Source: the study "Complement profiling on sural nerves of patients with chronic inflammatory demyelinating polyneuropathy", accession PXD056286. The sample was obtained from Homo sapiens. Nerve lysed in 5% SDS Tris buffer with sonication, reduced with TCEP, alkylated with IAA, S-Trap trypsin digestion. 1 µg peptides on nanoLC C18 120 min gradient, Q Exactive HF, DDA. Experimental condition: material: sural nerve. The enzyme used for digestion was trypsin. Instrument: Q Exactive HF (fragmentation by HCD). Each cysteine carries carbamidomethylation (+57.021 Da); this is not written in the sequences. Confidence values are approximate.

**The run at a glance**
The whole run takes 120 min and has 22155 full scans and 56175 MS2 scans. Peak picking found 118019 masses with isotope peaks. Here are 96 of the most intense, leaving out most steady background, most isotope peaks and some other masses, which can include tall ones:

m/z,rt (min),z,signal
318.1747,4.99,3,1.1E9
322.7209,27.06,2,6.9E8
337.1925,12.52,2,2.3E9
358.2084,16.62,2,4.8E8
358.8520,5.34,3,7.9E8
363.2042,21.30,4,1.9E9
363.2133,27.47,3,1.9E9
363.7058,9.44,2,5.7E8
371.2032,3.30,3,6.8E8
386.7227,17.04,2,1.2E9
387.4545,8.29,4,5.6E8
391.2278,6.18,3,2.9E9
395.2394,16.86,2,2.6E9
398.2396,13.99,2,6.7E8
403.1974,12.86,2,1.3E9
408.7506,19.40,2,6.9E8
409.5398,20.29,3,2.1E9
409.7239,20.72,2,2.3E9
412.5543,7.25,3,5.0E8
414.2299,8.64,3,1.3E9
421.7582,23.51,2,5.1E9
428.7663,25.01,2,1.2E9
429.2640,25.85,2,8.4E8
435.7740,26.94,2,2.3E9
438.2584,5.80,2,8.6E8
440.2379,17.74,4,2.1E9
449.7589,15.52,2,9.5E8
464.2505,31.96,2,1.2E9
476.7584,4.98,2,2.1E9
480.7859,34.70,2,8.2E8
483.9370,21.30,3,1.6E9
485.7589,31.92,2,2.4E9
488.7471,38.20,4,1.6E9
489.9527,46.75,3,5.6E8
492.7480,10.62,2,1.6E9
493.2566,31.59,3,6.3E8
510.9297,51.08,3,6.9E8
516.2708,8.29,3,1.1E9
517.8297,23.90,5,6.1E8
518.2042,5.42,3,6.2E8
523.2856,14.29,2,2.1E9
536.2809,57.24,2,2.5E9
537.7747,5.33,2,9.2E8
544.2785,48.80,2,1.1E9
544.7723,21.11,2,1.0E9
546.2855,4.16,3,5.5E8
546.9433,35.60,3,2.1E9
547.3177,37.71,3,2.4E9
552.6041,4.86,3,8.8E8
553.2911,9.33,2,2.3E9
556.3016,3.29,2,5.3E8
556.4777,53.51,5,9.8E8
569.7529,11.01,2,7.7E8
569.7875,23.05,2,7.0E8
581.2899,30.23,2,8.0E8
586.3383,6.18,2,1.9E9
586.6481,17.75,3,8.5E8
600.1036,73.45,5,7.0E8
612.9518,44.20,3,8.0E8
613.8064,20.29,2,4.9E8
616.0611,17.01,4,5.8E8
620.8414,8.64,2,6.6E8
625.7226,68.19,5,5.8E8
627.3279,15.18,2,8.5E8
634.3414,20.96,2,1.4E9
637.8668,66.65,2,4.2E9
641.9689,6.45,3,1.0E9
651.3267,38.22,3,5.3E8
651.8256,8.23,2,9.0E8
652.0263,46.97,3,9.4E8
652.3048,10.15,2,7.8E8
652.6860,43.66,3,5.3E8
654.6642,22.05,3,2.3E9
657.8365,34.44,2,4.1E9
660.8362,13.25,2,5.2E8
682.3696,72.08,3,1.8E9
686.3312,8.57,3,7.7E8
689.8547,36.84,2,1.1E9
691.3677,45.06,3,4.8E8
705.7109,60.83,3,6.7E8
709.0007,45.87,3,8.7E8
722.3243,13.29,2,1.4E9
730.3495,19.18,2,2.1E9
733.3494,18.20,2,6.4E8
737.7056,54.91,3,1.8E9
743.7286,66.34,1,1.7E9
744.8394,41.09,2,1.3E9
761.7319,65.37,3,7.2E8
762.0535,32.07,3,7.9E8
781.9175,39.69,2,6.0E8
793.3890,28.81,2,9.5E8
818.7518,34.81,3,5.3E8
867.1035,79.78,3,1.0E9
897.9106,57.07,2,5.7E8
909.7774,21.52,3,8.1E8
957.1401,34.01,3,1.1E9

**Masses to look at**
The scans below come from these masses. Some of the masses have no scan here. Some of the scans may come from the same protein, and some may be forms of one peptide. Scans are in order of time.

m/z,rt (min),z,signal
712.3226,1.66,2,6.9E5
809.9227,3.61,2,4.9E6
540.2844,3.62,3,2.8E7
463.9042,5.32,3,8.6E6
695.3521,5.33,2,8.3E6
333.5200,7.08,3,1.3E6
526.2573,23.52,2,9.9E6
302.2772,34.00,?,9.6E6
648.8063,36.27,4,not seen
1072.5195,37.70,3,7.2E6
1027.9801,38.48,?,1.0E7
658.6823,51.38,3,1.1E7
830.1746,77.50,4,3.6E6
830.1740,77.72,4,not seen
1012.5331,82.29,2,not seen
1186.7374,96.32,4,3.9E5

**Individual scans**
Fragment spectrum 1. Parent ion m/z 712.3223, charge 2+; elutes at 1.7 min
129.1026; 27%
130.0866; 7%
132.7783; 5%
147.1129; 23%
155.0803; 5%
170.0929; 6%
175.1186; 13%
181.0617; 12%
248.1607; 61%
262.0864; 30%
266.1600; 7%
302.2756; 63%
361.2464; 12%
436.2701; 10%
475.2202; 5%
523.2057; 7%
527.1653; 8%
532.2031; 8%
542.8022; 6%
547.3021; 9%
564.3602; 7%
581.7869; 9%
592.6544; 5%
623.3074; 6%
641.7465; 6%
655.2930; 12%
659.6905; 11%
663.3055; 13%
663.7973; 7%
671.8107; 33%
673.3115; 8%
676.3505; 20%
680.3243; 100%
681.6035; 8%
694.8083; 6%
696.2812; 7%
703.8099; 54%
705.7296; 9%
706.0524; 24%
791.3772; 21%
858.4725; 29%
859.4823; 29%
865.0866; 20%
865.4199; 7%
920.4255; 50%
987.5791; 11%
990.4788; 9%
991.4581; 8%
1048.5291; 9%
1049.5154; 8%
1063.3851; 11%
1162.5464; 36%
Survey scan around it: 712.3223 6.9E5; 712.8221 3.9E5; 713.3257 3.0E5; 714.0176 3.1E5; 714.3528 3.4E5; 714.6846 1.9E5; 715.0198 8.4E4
Ion assignments:
129.1026 y1-H2O
130.0866 y1-NH3
147.1129 y1
248.1607 y2
262.0864 b2
361.2464 y3
523.2057 b9-H2O(2+)
532.2031 b9(2+)
547.3021 y5
581.7869 y10(2+)
655.2930 y11(2+)
676.3505 y6
680.3243 prec-CH4SO(2+)
703.8099 prec-NH3(2+)
791.3772 y7
920.4255 y8
1048.5291 y9
1063.3851 b9
1162.5464 y10
Putative peptide: NM(+15.99)NKEDEGEITK (confident, 99%)

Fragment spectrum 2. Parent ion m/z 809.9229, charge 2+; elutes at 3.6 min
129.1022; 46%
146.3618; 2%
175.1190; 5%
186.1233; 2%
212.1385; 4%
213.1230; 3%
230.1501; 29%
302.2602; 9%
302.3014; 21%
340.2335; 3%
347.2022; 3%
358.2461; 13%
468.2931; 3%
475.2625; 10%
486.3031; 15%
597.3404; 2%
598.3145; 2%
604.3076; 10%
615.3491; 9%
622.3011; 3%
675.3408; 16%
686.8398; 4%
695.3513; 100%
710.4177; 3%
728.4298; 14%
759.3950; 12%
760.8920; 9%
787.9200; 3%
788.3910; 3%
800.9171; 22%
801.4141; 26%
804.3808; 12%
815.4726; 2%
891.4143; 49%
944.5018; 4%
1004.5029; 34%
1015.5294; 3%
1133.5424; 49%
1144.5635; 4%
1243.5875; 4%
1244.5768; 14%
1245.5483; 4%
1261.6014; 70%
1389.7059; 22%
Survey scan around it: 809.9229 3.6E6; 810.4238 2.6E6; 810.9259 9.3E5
Ion assignments:
175.1190 y1
212.1385 b2-H2O
213.1230 b2-NH3
230.1501 b2
340.2335 b3-H2O
347.2022 y3
358.2461 b3
468.2931 b4-H2O
475.2625 y4
486.3031 b4
597.3404 b5-H2O
598.3145 b5-NH3
604.3076 y5
615.3491 b5
622.3011 y11-H2O(2+)
675.3408 y6
686.8398 y12-NH3(2+)
695.3513 y12(2+)
710.4177 b6-H2O
728.4298 b6
759.3950 y13(2+)
800.9171 prec-H2O(2+)
801.4141 prec-NH3(2+)
804.3808 y7
815.4726 b7
891.4143 y8
944.5018 b8
1004.5029 y9
1015.5294 b9
1133.5424 y10
1243.5875 y11-H2O
1244.5768 y11-NH3
1261.6014 y11
1389.7059 y12
Putative peptide: TKKQELSEAEQATR (confident, 99%)

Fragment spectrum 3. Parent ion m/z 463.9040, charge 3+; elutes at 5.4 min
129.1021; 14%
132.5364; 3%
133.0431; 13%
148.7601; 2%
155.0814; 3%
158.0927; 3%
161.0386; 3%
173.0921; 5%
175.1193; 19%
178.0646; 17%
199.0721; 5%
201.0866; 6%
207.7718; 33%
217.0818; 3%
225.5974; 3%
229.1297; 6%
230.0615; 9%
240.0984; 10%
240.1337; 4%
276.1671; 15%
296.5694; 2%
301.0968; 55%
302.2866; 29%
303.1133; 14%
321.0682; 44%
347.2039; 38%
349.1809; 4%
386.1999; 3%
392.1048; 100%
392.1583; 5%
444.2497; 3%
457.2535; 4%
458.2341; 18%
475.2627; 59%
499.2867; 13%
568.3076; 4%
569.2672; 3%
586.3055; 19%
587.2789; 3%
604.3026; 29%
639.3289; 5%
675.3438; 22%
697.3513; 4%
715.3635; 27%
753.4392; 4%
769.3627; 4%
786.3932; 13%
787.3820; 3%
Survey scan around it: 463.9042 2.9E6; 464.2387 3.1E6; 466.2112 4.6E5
Against scan 2, this peptide measures about 229.14 Da lighter. The peaks in common include scan 2's y1, y3, y4, y5 and y6. Moved by the same mass: that scan's b5 to 386.1999 (b3 here), b6 to 499.2867 (b4 here), b8 to 715.3635 (b6 here), b9 to 786.3932 (b7 here).
Ion assignments:
155.0814 internal-AT-H2O
158.0927 y1-NH3
173.0921 internal-AT
175.1193 y1
199.0721 internal-SE-H2O
201.0866 internal-EA
217.0818 internal-SE
229.1297 y4-H2O(2+)
240.1337 b2-NH3
276.1671 y2
347.2039 y3
349.1809 b6-H2O(2+)
386.1999 b3
457.2535 y4-H2O
458.2341 prec-NH3(3+)
475.2627 y4
499.2867 b4
568.3076 b5-H2O
587.2789 y5-NH3
604.3026 y5
675.3438 y6
697.3513 b6-H2O
715.3635 b6
786.3932 b7
Putative peptide: KQELSEAEQATR (confident, 99%)

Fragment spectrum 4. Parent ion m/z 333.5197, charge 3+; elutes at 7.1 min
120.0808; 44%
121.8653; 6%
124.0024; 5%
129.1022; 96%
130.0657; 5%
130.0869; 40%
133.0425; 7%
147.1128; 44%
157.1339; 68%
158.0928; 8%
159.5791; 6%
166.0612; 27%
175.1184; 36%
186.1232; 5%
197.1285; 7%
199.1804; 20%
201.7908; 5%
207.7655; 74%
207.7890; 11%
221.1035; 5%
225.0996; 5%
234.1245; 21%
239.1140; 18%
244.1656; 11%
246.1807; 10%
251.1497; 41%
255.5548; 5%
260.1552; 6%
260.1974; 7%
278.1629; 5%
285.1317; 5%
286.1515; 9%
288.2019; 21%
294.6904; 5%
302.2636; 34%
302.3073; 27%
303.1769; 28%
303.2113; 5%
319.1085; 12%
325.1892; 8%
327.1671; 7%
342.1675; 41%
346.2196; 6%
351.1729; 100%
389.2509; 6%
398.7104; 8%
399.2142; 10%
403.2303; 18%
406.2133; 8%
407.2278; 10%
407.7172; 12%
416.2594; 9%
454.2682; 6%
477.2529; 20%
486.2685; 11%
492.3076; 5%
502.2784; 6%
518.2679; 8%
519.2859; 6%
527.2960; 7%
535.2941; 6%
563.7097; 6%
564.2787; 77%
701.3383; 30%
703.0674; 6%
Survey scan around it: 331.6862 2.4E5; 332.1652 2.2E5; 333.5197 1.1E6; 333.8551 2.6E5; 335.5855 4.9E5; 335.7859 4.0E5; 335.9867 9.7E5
Ion assignments:
129.1022 y1-H2O
130.0869 y1-NH3
133.0425 Imm-C(cam)
147.1128 y1
157.1339 a2
246.1807 y2
319.1085 internal-SAC
342.1675 y6-H2O(2+)
351.1729 y6(2+)
398.7104 y7-H2O(2+)
406.2133 y3
407.7172 y7(2+)
477.2529 y4
564.2787 y5
701.3383 y6
Putative peptide: ALIHSACVK (confident, 99%)

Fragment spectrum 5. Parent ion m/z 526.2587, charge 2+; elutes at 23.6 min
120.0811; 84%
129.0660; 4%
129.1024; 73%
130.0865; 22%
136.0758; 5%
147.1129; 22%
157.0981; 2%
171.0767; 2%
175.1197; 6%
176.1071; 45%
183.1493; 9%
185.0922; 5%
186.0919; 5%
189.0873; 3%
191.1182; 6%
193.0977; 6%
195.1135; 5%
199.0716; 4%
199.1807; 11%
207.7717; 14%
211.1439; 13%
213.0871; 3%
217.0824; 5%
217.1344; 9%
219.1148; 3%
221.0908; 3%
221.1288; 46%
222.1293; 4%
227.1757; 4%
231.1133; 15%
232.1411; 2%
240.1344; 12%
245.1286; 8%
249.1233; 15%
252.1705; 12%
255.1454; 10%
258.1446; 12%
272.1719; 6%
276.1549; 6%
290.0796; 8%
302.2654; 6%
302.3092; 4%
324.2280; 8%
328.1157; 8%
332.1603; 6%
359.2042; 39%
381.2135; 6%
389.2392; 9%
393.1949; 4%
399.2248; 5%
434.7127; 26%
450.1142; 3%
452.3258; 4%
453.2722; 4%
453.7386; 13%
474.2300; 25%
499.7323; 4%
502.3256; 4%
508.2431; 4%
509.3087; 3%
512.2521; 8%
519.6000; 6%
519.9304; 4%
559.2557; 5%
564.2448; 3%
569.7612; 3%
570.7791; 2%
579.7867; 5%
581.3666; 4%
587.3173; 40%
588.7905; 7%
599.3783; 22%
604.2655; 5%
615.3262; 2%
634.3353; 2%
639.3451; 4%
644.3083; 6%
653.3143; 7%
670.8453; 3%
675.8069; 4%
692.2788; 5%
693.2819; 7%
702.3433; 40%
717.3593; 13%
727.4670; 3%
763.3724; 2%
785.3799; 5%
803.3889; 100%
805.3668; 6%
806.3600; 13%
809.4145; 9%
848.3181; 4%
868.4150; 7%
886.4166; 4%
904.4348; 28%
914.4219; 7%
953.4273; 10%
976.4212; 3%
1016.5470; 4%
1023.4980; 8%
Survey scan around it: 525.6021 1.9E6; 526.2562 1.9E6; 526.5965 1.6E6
Ion assignments:
120.0811 Imm-F
157.0981 internal-SP-CO
175.1197 y1
185.0922 internal-SP
189.0873 internal-TD-CO
199.0716 internal-TD-H2O
217.0824 internal-TD
221.1288 a2
231.1133 b2-H2O
249.1233 b2
255.1454 y2-NH3
272.1719 y2
332.1603 b3-H2O
359.2042 y3
393.1949 y7-H2O(2+)
474.2300 y4
587.3173 y5
702.3433 y6
785.3799 y7-H2O
803.3889 y7
886.4166 y8-H2O
904.4348 y8
Putative peptide: FTTDLDSPR (confident, 99%)

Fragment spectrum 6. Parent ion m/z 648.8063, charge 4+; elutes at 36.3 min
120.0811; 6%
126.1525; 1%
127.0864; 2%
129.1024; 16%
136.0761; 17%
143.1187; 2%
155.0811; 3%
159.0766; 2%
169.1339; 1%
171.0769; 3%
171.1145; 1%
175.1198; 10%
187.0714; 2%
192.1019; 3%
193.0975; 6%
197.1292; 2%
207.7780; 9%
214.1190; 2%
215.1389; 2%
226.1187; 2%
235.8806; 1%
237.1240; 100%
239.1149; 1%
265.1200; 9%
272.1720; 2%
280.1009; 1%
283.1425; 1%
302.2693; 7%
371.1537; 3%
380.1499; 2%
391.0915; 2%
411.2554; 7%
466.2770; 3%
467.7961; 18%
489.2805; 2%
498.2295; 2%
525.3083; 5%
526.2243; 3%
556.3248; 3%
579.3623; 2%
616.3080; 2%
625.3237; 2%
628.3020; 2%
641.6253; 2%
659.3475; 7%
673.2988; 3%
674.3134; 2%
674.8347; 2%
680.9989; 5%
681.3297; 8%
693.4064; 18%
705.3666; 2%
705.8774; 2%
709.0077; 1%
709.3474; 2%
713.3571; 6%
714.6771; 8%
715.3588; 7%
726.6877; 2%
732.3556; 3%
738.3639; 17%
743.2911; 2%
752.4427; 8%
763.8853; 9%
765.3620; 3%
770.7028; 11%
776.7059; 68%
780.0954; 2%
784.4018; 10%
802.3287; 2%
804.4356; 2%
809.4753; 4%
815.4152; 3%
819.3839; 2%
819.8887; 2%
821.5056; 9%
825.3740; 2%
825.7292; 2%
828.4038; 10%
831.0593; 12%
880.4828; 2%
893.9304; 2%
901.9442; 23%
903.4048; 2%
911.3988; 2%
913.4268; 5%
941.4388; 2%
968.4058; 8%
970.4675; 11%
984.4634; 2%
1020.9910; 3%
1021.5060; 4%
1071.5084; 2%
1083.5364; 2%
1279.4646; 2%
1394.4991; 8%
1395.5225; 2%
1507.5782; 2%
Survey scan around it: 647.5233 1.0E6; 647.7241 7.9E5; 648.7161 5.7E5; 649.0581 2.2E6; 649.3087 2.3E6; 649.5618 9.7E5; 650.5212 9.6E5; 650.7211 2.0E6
Ion assignments:
120.0811 Imm-F
136.0761 Imm-Y
159.0766 internal-DA-CO
175.1198 y1
187.0714 internal-DA
237.1240 a2
239.1149 internal-TH
265.1200 b2
380.1499 b3
391.0915 internal-CDD
411.2554 y6(2+)
466.2770 y3
467.7961 y7(2+)
525.3083 y8(2+)
579.3623 y4
680.9989 y16(3+)
681.3297 y16(3+)+i
693.4064 y5
713.3571 y11(2+)
714.6771 y17(3+)
738.3639 y18(3+)
763.8853 y12(2+)
776.7059 y19(3+)
819.8887 y13-NH3(2+)
821.5056 y6
828.4038 y13(2+)
831.0593 y20(3+)
901.9442 y14(2+)
970.4675 y15(2+)
1020.9910 y16(2+)
1071.5084 y17(2+)
Putative peptide: TYDATTHFETTCDDIKNIYKR (confident, 99%)

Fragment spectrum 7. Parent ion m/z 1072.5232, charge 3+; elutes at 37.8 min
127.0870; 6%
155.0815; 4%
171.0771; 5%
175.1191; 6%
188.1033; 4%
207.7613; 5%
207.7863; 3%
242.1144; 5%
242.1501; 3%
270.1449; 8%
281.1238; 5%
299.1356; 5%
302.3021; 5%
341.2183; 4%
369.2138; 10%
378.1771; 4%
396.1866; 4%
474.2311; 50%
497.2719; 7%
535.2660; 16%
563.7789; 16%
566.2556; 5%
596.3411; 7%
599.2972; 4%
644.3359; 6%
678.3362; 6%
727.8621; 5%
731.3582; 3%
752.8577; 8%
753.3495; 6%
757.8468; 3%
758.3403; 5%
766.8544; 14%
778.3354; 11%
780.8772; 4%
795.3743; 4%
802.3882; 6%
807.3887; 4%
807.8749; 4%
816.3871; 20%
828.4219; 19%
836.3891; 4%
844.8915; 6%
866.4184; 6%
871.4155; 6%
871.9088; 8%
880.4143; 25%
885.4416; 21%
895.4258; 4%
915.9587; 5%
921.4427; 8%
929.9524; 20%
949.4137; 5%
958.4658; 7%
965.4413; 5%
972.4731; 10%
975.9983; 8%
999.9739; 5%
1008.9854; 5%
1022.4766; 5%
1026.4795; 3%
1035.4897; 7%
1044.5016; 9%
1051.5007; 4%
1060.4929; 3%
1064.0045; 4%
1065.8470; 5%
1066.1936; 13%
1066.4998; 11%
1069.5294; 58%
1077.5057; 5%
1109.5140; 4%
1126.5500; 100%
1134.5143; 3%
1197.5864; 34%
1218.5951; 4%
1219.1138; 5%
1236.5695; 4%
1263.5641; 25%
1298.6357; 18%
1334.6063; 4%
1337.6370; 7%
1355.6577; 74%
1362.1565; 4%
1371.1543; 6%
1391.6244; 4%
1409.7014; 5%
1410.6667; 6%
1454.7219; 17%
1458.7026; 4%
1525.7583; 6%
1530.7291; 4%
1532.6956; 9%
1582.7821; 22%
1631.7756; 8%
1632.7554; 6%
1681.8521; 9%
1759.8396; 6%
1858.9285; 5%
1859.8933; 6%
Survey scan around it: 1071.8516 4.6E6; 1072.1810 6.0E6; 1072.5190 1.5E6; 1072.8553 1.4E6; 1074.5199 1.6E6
Ion assignments: none
Putative peptide: not identified

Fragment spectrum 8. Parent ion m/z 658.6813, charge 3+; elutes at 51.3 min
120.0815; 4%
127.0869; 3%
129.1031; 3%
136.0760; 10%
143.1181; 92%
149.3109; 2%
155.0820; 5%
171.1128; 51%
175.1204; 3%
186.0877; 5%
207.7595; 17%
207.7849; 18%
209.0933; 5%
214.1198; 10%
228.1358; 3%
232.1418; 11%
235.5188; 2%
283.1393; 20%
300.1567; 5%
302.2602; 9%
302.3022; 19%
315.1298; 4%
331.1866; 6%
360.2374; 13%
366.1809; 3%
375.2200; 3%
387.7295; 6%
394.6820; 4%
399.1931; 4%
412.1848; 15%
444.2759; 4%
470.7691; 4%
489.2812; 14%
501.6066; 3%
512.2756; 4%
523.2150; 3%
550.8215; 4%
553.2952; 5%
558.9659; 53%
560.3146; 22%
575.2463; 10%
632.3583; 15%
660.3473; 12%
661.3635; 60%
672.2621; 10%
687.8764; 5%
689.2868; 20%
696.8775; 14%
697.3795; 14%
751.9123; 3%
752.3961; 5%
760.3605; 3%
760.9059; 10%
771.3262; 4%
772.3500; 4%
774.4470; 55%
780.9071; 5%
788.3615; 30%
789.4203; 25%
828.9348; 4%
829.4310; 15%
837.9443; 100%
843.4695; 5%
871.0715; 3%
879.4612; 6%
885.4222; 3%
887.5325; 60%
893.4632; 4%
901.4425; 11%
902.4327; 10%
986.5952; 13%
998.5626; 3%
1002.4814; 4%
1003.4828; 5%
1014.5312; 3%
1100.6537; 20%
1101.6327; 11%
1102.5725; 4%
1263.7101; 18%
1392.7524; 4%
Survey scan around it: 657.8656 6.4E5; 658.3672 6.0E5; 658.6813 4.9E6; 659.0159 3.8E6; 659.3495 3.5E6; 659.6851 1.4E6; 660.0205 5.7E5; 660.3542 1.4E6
Ion assignments:
127.0869 internal-PG-CO
136.0760 Imm-Y
143.1181 a2
155.0820 internal-PG
171.1128 b2
175.1204 y1
186.0877 internal-GQ
214.1198 internal-NV
232.1418 y2
283.1393 internal-PGQ
300.1567 b3
315.1298 internal-GQE
331.1866 y6(2+)
360.2374 y3
387.7295 y7(2+)
412.1848 internal-EPGQ
444.2759 y8(2+)
489.2812 y4
550.8215 y10(2+)
558.9659 y15(3+)
560.3146 y5
575.2463 internal-PGQEY
632.3583 y11(2+)
661.3635 y6
687.8764 y12-H2O(2+)
689.2868 internal-PGQEYN
696.8775 y12(2+)
697.3795 y12(2+)+i
751.9123 y13-H2O(2+)
752.3961 y13-NH3(2+)
760.9059 y13(2+)
774.4470 y7
780.9071 y14-NH3(2+)
789.4203 y14(2+)
828.9348 y15-H2O(2+)
829.4310 y15-NH3(2+)
837.9443 y15(2+)
887.5325 y8
893.4632 y16-H2O(2+)
986.5952 y9
1100.6537 y10
1263.7101 y11
1392.7524 y12
Putative peptide: GLEPGQEYNVLLTAEKGR (confident, 99%)

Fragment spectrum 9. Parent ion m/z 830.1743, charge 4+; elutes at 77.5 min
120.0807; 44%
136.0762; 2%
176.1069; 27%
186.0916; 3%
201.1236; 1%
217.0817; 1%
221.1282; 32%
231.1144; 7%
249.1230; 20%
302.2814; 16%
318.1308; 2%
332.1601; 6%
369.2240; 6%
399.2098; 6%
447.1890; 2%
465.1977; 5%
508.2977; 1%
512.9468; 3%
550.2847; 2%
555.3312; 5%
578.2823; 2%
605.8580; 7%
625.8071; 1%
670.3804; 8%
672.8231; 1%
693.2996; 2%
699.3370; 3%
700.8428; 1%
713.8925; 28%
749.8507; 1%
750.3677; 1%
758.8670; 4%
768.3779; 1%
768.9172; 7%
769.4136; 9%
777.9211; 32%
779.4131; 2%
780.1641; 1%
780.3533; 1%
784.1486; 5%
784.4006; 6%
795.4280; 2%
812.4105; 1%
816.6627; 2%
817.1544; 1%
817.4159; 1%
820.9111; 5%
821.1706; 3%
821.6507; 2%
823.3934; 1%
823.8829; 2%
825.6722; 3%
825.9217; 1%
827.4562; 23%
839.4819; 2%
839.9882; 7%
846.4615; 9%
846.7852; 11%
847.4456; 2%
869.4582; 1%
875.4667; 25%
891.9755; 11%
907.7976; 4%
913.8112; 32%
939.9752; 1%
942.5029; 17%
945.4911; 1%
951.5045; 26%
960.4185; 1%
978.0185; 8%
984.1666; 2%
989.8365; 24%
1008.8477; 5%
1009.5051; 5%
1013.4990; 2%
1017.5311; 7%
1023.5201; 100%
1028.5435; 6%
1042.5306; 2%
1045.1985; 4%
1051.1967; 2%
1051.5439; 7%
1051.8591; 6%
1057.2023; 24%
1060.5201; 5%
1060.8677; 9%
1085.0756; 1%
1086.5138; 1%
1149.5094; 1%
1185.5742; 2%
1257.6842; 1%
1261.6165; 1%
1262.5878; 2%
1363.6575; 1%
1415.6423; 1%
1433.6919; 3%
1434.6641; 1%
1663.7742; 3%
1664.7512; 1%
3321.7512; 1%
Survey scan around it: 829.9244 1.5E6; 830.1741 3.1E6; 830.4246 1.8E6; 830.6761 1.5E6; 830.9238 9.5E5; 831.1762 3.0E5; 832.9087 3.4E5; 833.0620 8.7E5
Ion assignments:
120.0807 Imm-F
217.0817 internal-TD
221.1282 a2
231.1144 b2-H2O
249.1230 b2
318.1308 internal-TTD
332.1601 b3-H2O
369.2240 y3
447.1890 b4-H2O
465.1977 b4
508.2977 y4-NH3
550.2847 a5
555.3312 y9(2+)
578.2823 b5
605.8580 y10(2+)
670.3804 y11(2+)
693.2996 b6
713.8925 y12(2+)
768.9172 y13-H2O(2+)
769.4136 y13-NH3(2+)
777.9211 y13(2+)
795.4280 y6-NH3
823.8829 b15-H2O(2+)
825.6722 prec-H2O(4+)
825.9217 prec-NH3(4+)
827.4562 y14(2+)
846.7852 y22(3+)
891.9755 y15(2+)
942.5029 y16(2+)
978.0185 y17(2+)
1028.5435 y18(2+)
1085.0756 y19(2+)
1149.5094 b10
1262.5878 b11
1434.6641 b13
1664.7512 b15
Putative peptide: FTTDLDSPR(+0.98)DLTATEVQSETALLTWRPPR (possible, 45%) / FTTDLDSPRDLTATEVQSETALLTWRPPR isolated at M+1 (possible, 40%)

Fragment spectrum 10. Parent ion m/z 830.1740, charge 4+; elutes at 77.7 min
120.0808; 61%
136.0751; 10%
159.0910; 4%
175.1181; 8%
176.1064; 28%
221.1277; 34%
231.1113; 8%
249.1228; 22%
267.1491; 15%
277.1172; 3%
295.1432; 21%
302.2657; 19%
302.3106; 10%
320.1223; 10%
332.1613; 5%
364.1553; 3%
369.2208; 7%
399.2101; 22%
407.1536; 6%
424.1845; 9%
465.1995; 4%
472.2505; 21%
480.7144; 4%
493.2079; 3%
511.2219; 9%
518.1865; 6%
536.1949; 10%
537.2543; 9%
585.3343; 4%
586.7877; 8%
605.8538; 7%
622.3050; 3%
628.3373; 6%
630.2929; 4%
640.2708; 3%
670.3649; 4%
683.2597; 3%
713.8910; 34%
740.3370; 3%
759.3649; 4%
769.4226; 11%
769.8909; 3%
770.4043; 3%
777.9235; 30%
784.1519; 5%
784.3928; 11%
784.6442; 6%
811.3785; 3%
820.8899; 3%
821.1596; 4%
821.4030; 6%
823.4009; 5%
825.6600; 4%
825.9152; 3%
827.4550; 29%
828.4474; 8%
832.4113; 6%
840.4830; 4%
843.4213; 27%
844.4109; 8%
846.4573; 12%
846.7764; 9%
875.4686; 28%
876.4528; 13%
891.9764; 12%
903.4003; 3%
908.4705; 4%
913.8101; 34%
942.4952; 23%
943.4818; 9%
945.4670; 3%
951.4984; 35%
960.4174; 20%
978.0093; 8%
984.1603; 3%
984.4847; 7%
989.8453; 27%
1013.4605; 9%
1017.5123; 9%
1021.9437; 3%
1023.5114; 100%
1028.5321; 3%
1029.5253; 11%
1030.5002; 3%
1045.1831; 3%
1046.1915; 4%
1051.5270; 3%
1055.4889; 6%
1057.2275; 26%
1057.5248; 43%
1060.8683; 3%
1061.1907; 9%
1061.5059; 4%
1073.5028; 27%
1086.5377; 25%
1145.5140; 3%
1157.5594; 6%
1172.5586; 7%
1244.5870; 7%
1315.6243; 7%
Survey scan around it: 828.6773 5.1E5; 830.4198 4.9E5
Ion assignments:
120.0808 Imm-F
159.0910 Imm-W
175.1181 y1
221.1277 a2
231.1113 b2-H2O
249.1228 b2
332.1613 b3-H2O
369.2208 y3
465.1995 b4
605.8538 y10(2+)
622.3050 b11-H2O(2+)
670.3649 y11(2+)
713.8910 y12(2+)
759.3649 b14-NH3(2+)
769.4226 y13-NH3(2+)
777.9235 y13(2+)
823.4009 b15-H2O(2+)
825.6600 prec-NH3(4+)
825.9152 prec-NH3(4+)+i
827.4550 y14(2+)
846.4573 y22(3+)
875.4686 y23(3+)
891.9764 y15(2+)
913.8101 y24(3+)
942.4952 y16(2+)
951.4984 y25(3+)
978.0093 y17(2+)
989.8453 y26(3+)
1023.5114 y27(3+)
1028.5321 y18(2+)
1057.2275 y28(3+)
1244.5870 b11-NH3
Putative peptide: FTTDLDSPRDLTATEVQSETALLTWRPPR isolated at M+1 (likely, 80%) / FTTDLDSPR(+0.98)DLTATEVQSETALLTWRPPR (unlikely, 5%)

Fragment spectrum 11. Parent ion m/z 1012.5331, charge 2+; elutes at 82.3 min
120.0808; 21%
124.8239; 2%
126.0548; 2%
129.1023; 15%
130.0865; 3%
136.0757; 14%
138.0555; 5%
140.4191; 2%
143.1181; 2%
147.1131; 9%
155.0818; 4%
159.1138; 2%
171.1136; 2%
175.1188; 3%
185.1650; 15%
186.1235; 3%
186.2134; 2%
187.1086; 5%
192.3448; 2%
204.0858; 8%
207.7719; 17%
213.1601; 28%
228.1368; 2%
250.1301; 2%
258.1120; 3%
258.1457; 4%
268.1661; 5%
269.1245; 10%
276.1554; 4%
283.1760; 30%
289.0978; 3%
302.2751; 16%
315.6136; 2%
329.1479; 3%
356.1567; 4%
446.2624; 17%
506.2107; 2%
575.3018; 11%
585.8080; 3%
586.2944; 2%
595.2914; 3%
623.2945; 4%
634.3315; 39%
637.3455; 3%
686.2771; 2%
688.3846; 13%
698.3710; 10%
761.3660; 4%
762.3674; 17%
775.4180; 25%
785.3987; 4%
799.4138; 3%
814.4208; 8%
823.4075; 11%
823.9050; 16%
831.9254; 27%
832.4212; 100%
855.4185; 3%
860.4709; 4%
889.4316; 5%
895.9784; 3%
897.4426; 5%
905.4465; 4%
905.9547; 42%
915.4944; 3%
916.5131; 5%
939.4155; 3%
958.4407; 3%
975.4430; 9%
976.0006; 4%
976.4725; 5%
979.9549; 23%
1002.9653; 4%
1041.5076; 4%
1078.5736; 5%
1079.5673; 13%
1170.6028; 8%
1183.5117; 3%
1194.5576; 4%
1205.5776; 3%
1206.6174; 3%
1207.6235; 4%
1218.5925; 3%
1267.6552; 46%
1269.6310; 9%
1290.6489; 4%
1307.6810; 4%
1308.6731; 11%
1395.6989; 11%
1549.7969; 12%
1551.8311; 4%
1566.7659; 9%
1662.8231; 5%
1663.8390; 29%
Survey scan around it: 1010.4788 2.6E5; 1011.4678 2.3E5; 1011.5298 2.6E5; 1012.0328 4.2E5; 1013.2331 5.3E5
Ion assignments: none
Putative peptide: unknown

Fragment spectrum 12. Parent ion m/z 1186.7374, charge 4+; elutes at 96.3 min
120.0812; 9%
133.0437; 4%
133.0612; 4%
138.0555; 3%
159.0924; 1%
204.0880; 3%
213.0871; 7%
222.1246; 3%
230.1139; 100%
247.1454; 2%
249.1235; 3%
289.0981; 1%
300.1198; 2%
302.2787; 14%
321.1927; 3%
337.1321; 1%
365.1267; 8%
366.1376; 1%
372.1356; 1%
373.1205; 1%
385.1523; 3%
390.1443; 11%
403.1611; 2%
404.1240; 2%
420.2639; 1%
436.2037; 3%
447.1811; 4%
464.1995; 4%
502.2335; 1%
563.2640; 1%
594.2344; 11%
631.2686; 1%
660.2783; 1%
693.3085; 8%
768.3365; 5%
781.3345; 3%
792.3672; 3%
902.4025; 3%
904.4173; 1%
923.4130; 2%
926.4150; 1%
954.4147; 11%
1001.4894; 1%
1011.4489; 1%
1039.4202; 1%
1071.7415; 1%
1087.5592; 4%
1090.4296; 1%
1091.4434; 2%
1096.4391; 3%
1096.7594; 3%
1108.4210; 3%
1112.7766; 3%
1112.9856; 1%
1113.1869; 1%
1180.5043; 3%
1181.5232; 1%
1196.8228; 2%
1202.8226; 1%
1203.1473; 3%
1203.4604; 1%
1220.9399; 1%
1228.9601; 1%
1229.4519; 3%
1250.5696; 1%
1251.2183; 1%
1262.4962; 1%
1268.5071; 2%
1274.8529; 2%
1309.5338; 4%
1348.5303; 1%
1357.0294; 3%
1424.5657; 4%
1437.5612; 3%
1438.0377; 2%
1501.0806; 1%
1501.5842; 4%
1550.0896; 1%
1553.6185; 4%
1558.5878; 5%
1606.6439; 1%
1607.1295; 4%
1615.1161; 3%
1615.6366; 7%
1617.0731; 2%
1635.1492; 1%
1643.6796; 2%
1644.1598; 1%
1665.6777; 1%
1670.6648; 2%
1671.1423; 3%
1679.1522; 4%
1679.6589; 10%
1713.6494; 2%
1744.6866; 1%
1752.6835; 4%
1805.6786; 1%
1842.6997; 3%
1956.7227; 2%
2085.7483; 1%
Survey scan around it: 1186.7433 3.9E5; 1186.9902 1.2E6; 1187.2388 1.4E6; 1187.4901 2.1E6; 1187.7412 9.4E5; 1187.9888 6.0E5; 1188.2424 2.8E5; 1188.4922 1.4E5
Ion assignments:
120.0812 Imm-F
133.0437 Imm-C(cam)
133.0612 y1
159.0924 Imm-W
213.0871 y2-NH3
230.1139 y2
247.1454 internal-VF
249.1235 internal-FT
289.0981 internal-CQ
365.1267 internal-FGC
372.1356 y3-H2O
373.1205 y3-NH3
385.1523 b3-H2O
390.1443 y3
403.1611 b3
404.1240 internal-CQD
464.1995 internal-VFGC
502.2335 b4
594.2344 y5
631.2686 b5
693.3085 y6
768.3365 b6
792.3672 y7
923.4130 y8
926.4150 a7
954.4147 b7
1039.4202 b24(3+)
1180.5043 b9
1228.9601 b19(2+)
1229.4519 b19(2+)+i
1309.5338 b10
1348.5303 b21-NH3(2+)
1357.0294 b21(2+)
1424.5657 b11
1501.0806 b23(2+)
1501.5842 b23(2+)+i
1550.0896 b24-NH3(2+)
1553.6185 b12
1558.5878 b24(2+)
1606.6439 b25-NH3(2+)
1615.1161 b25(2+)
1635.1492 b26-NH3(2+)
1643.6796 b26(2+)
1670.6648 b27-NH3(2+)
1679.1522 b27(2+)
1679.6589 b27(2+)+i
1713.6494 b13
1752.6835 b28(2+)
1956.7227 b15
2085.7483 b16
Putative peptide: DTWVEHWPEEDECQDEENQKQCQDLGAFTESMVVFGCPN (confident, 99%)

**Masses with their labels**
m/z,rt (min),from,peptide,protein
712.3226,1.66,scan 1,NM(+15.99)NKEDEGEITK,TNC
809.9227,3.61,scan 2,TKKQELSEAEQATR,C3
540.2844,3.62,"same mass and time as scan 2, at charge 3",TKKQELSEAEQATR,C3
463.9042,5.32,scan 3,KQELSEAEQATR,C3
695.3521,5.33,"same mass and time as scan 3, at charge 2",KQELSEAEQATR,C3
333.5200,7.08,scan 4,ALIHSACVK,CRYZ
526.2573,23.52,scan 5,FTTDLDSPR,TNC
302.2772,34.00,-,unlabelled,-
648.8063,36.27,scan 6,TYDATTHFETTCDDIKNIYKR,GDI2
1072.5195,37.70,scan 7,unlabelled,-
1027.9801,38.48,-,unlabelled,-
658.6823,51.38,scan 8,GLEPGQEYNVLLTAEKGR,TNC
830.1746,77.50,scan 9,FTTDLDSPR(+0.98)DLTATEVQSETALLTWRPPR (uncertain),TNC
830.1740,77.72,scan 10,FTTDLDSPRDLTATEVQSETALLTWRPPR isolated at M+1 (uncertain),TNC
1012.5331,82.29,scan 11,unlabelled,-
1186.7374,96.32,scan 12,DTWVEHWPEEDECQDEENQKQCQDLGAFTESMVVFGCPN,C3

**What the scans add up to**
- Scans 1, 5, 8, 9 and 10: 4 peptides of Tenascin (TNC, P24821). These scans cover residues 748-759, 1042-1059 and 1883-1911 of its 2201 residues.
- Scans 2, 3 and 12: 3 peptides of Complement C3 (C3, P01024). These scans cover residues 426-439 and 1625-1663 of its 1663 residues.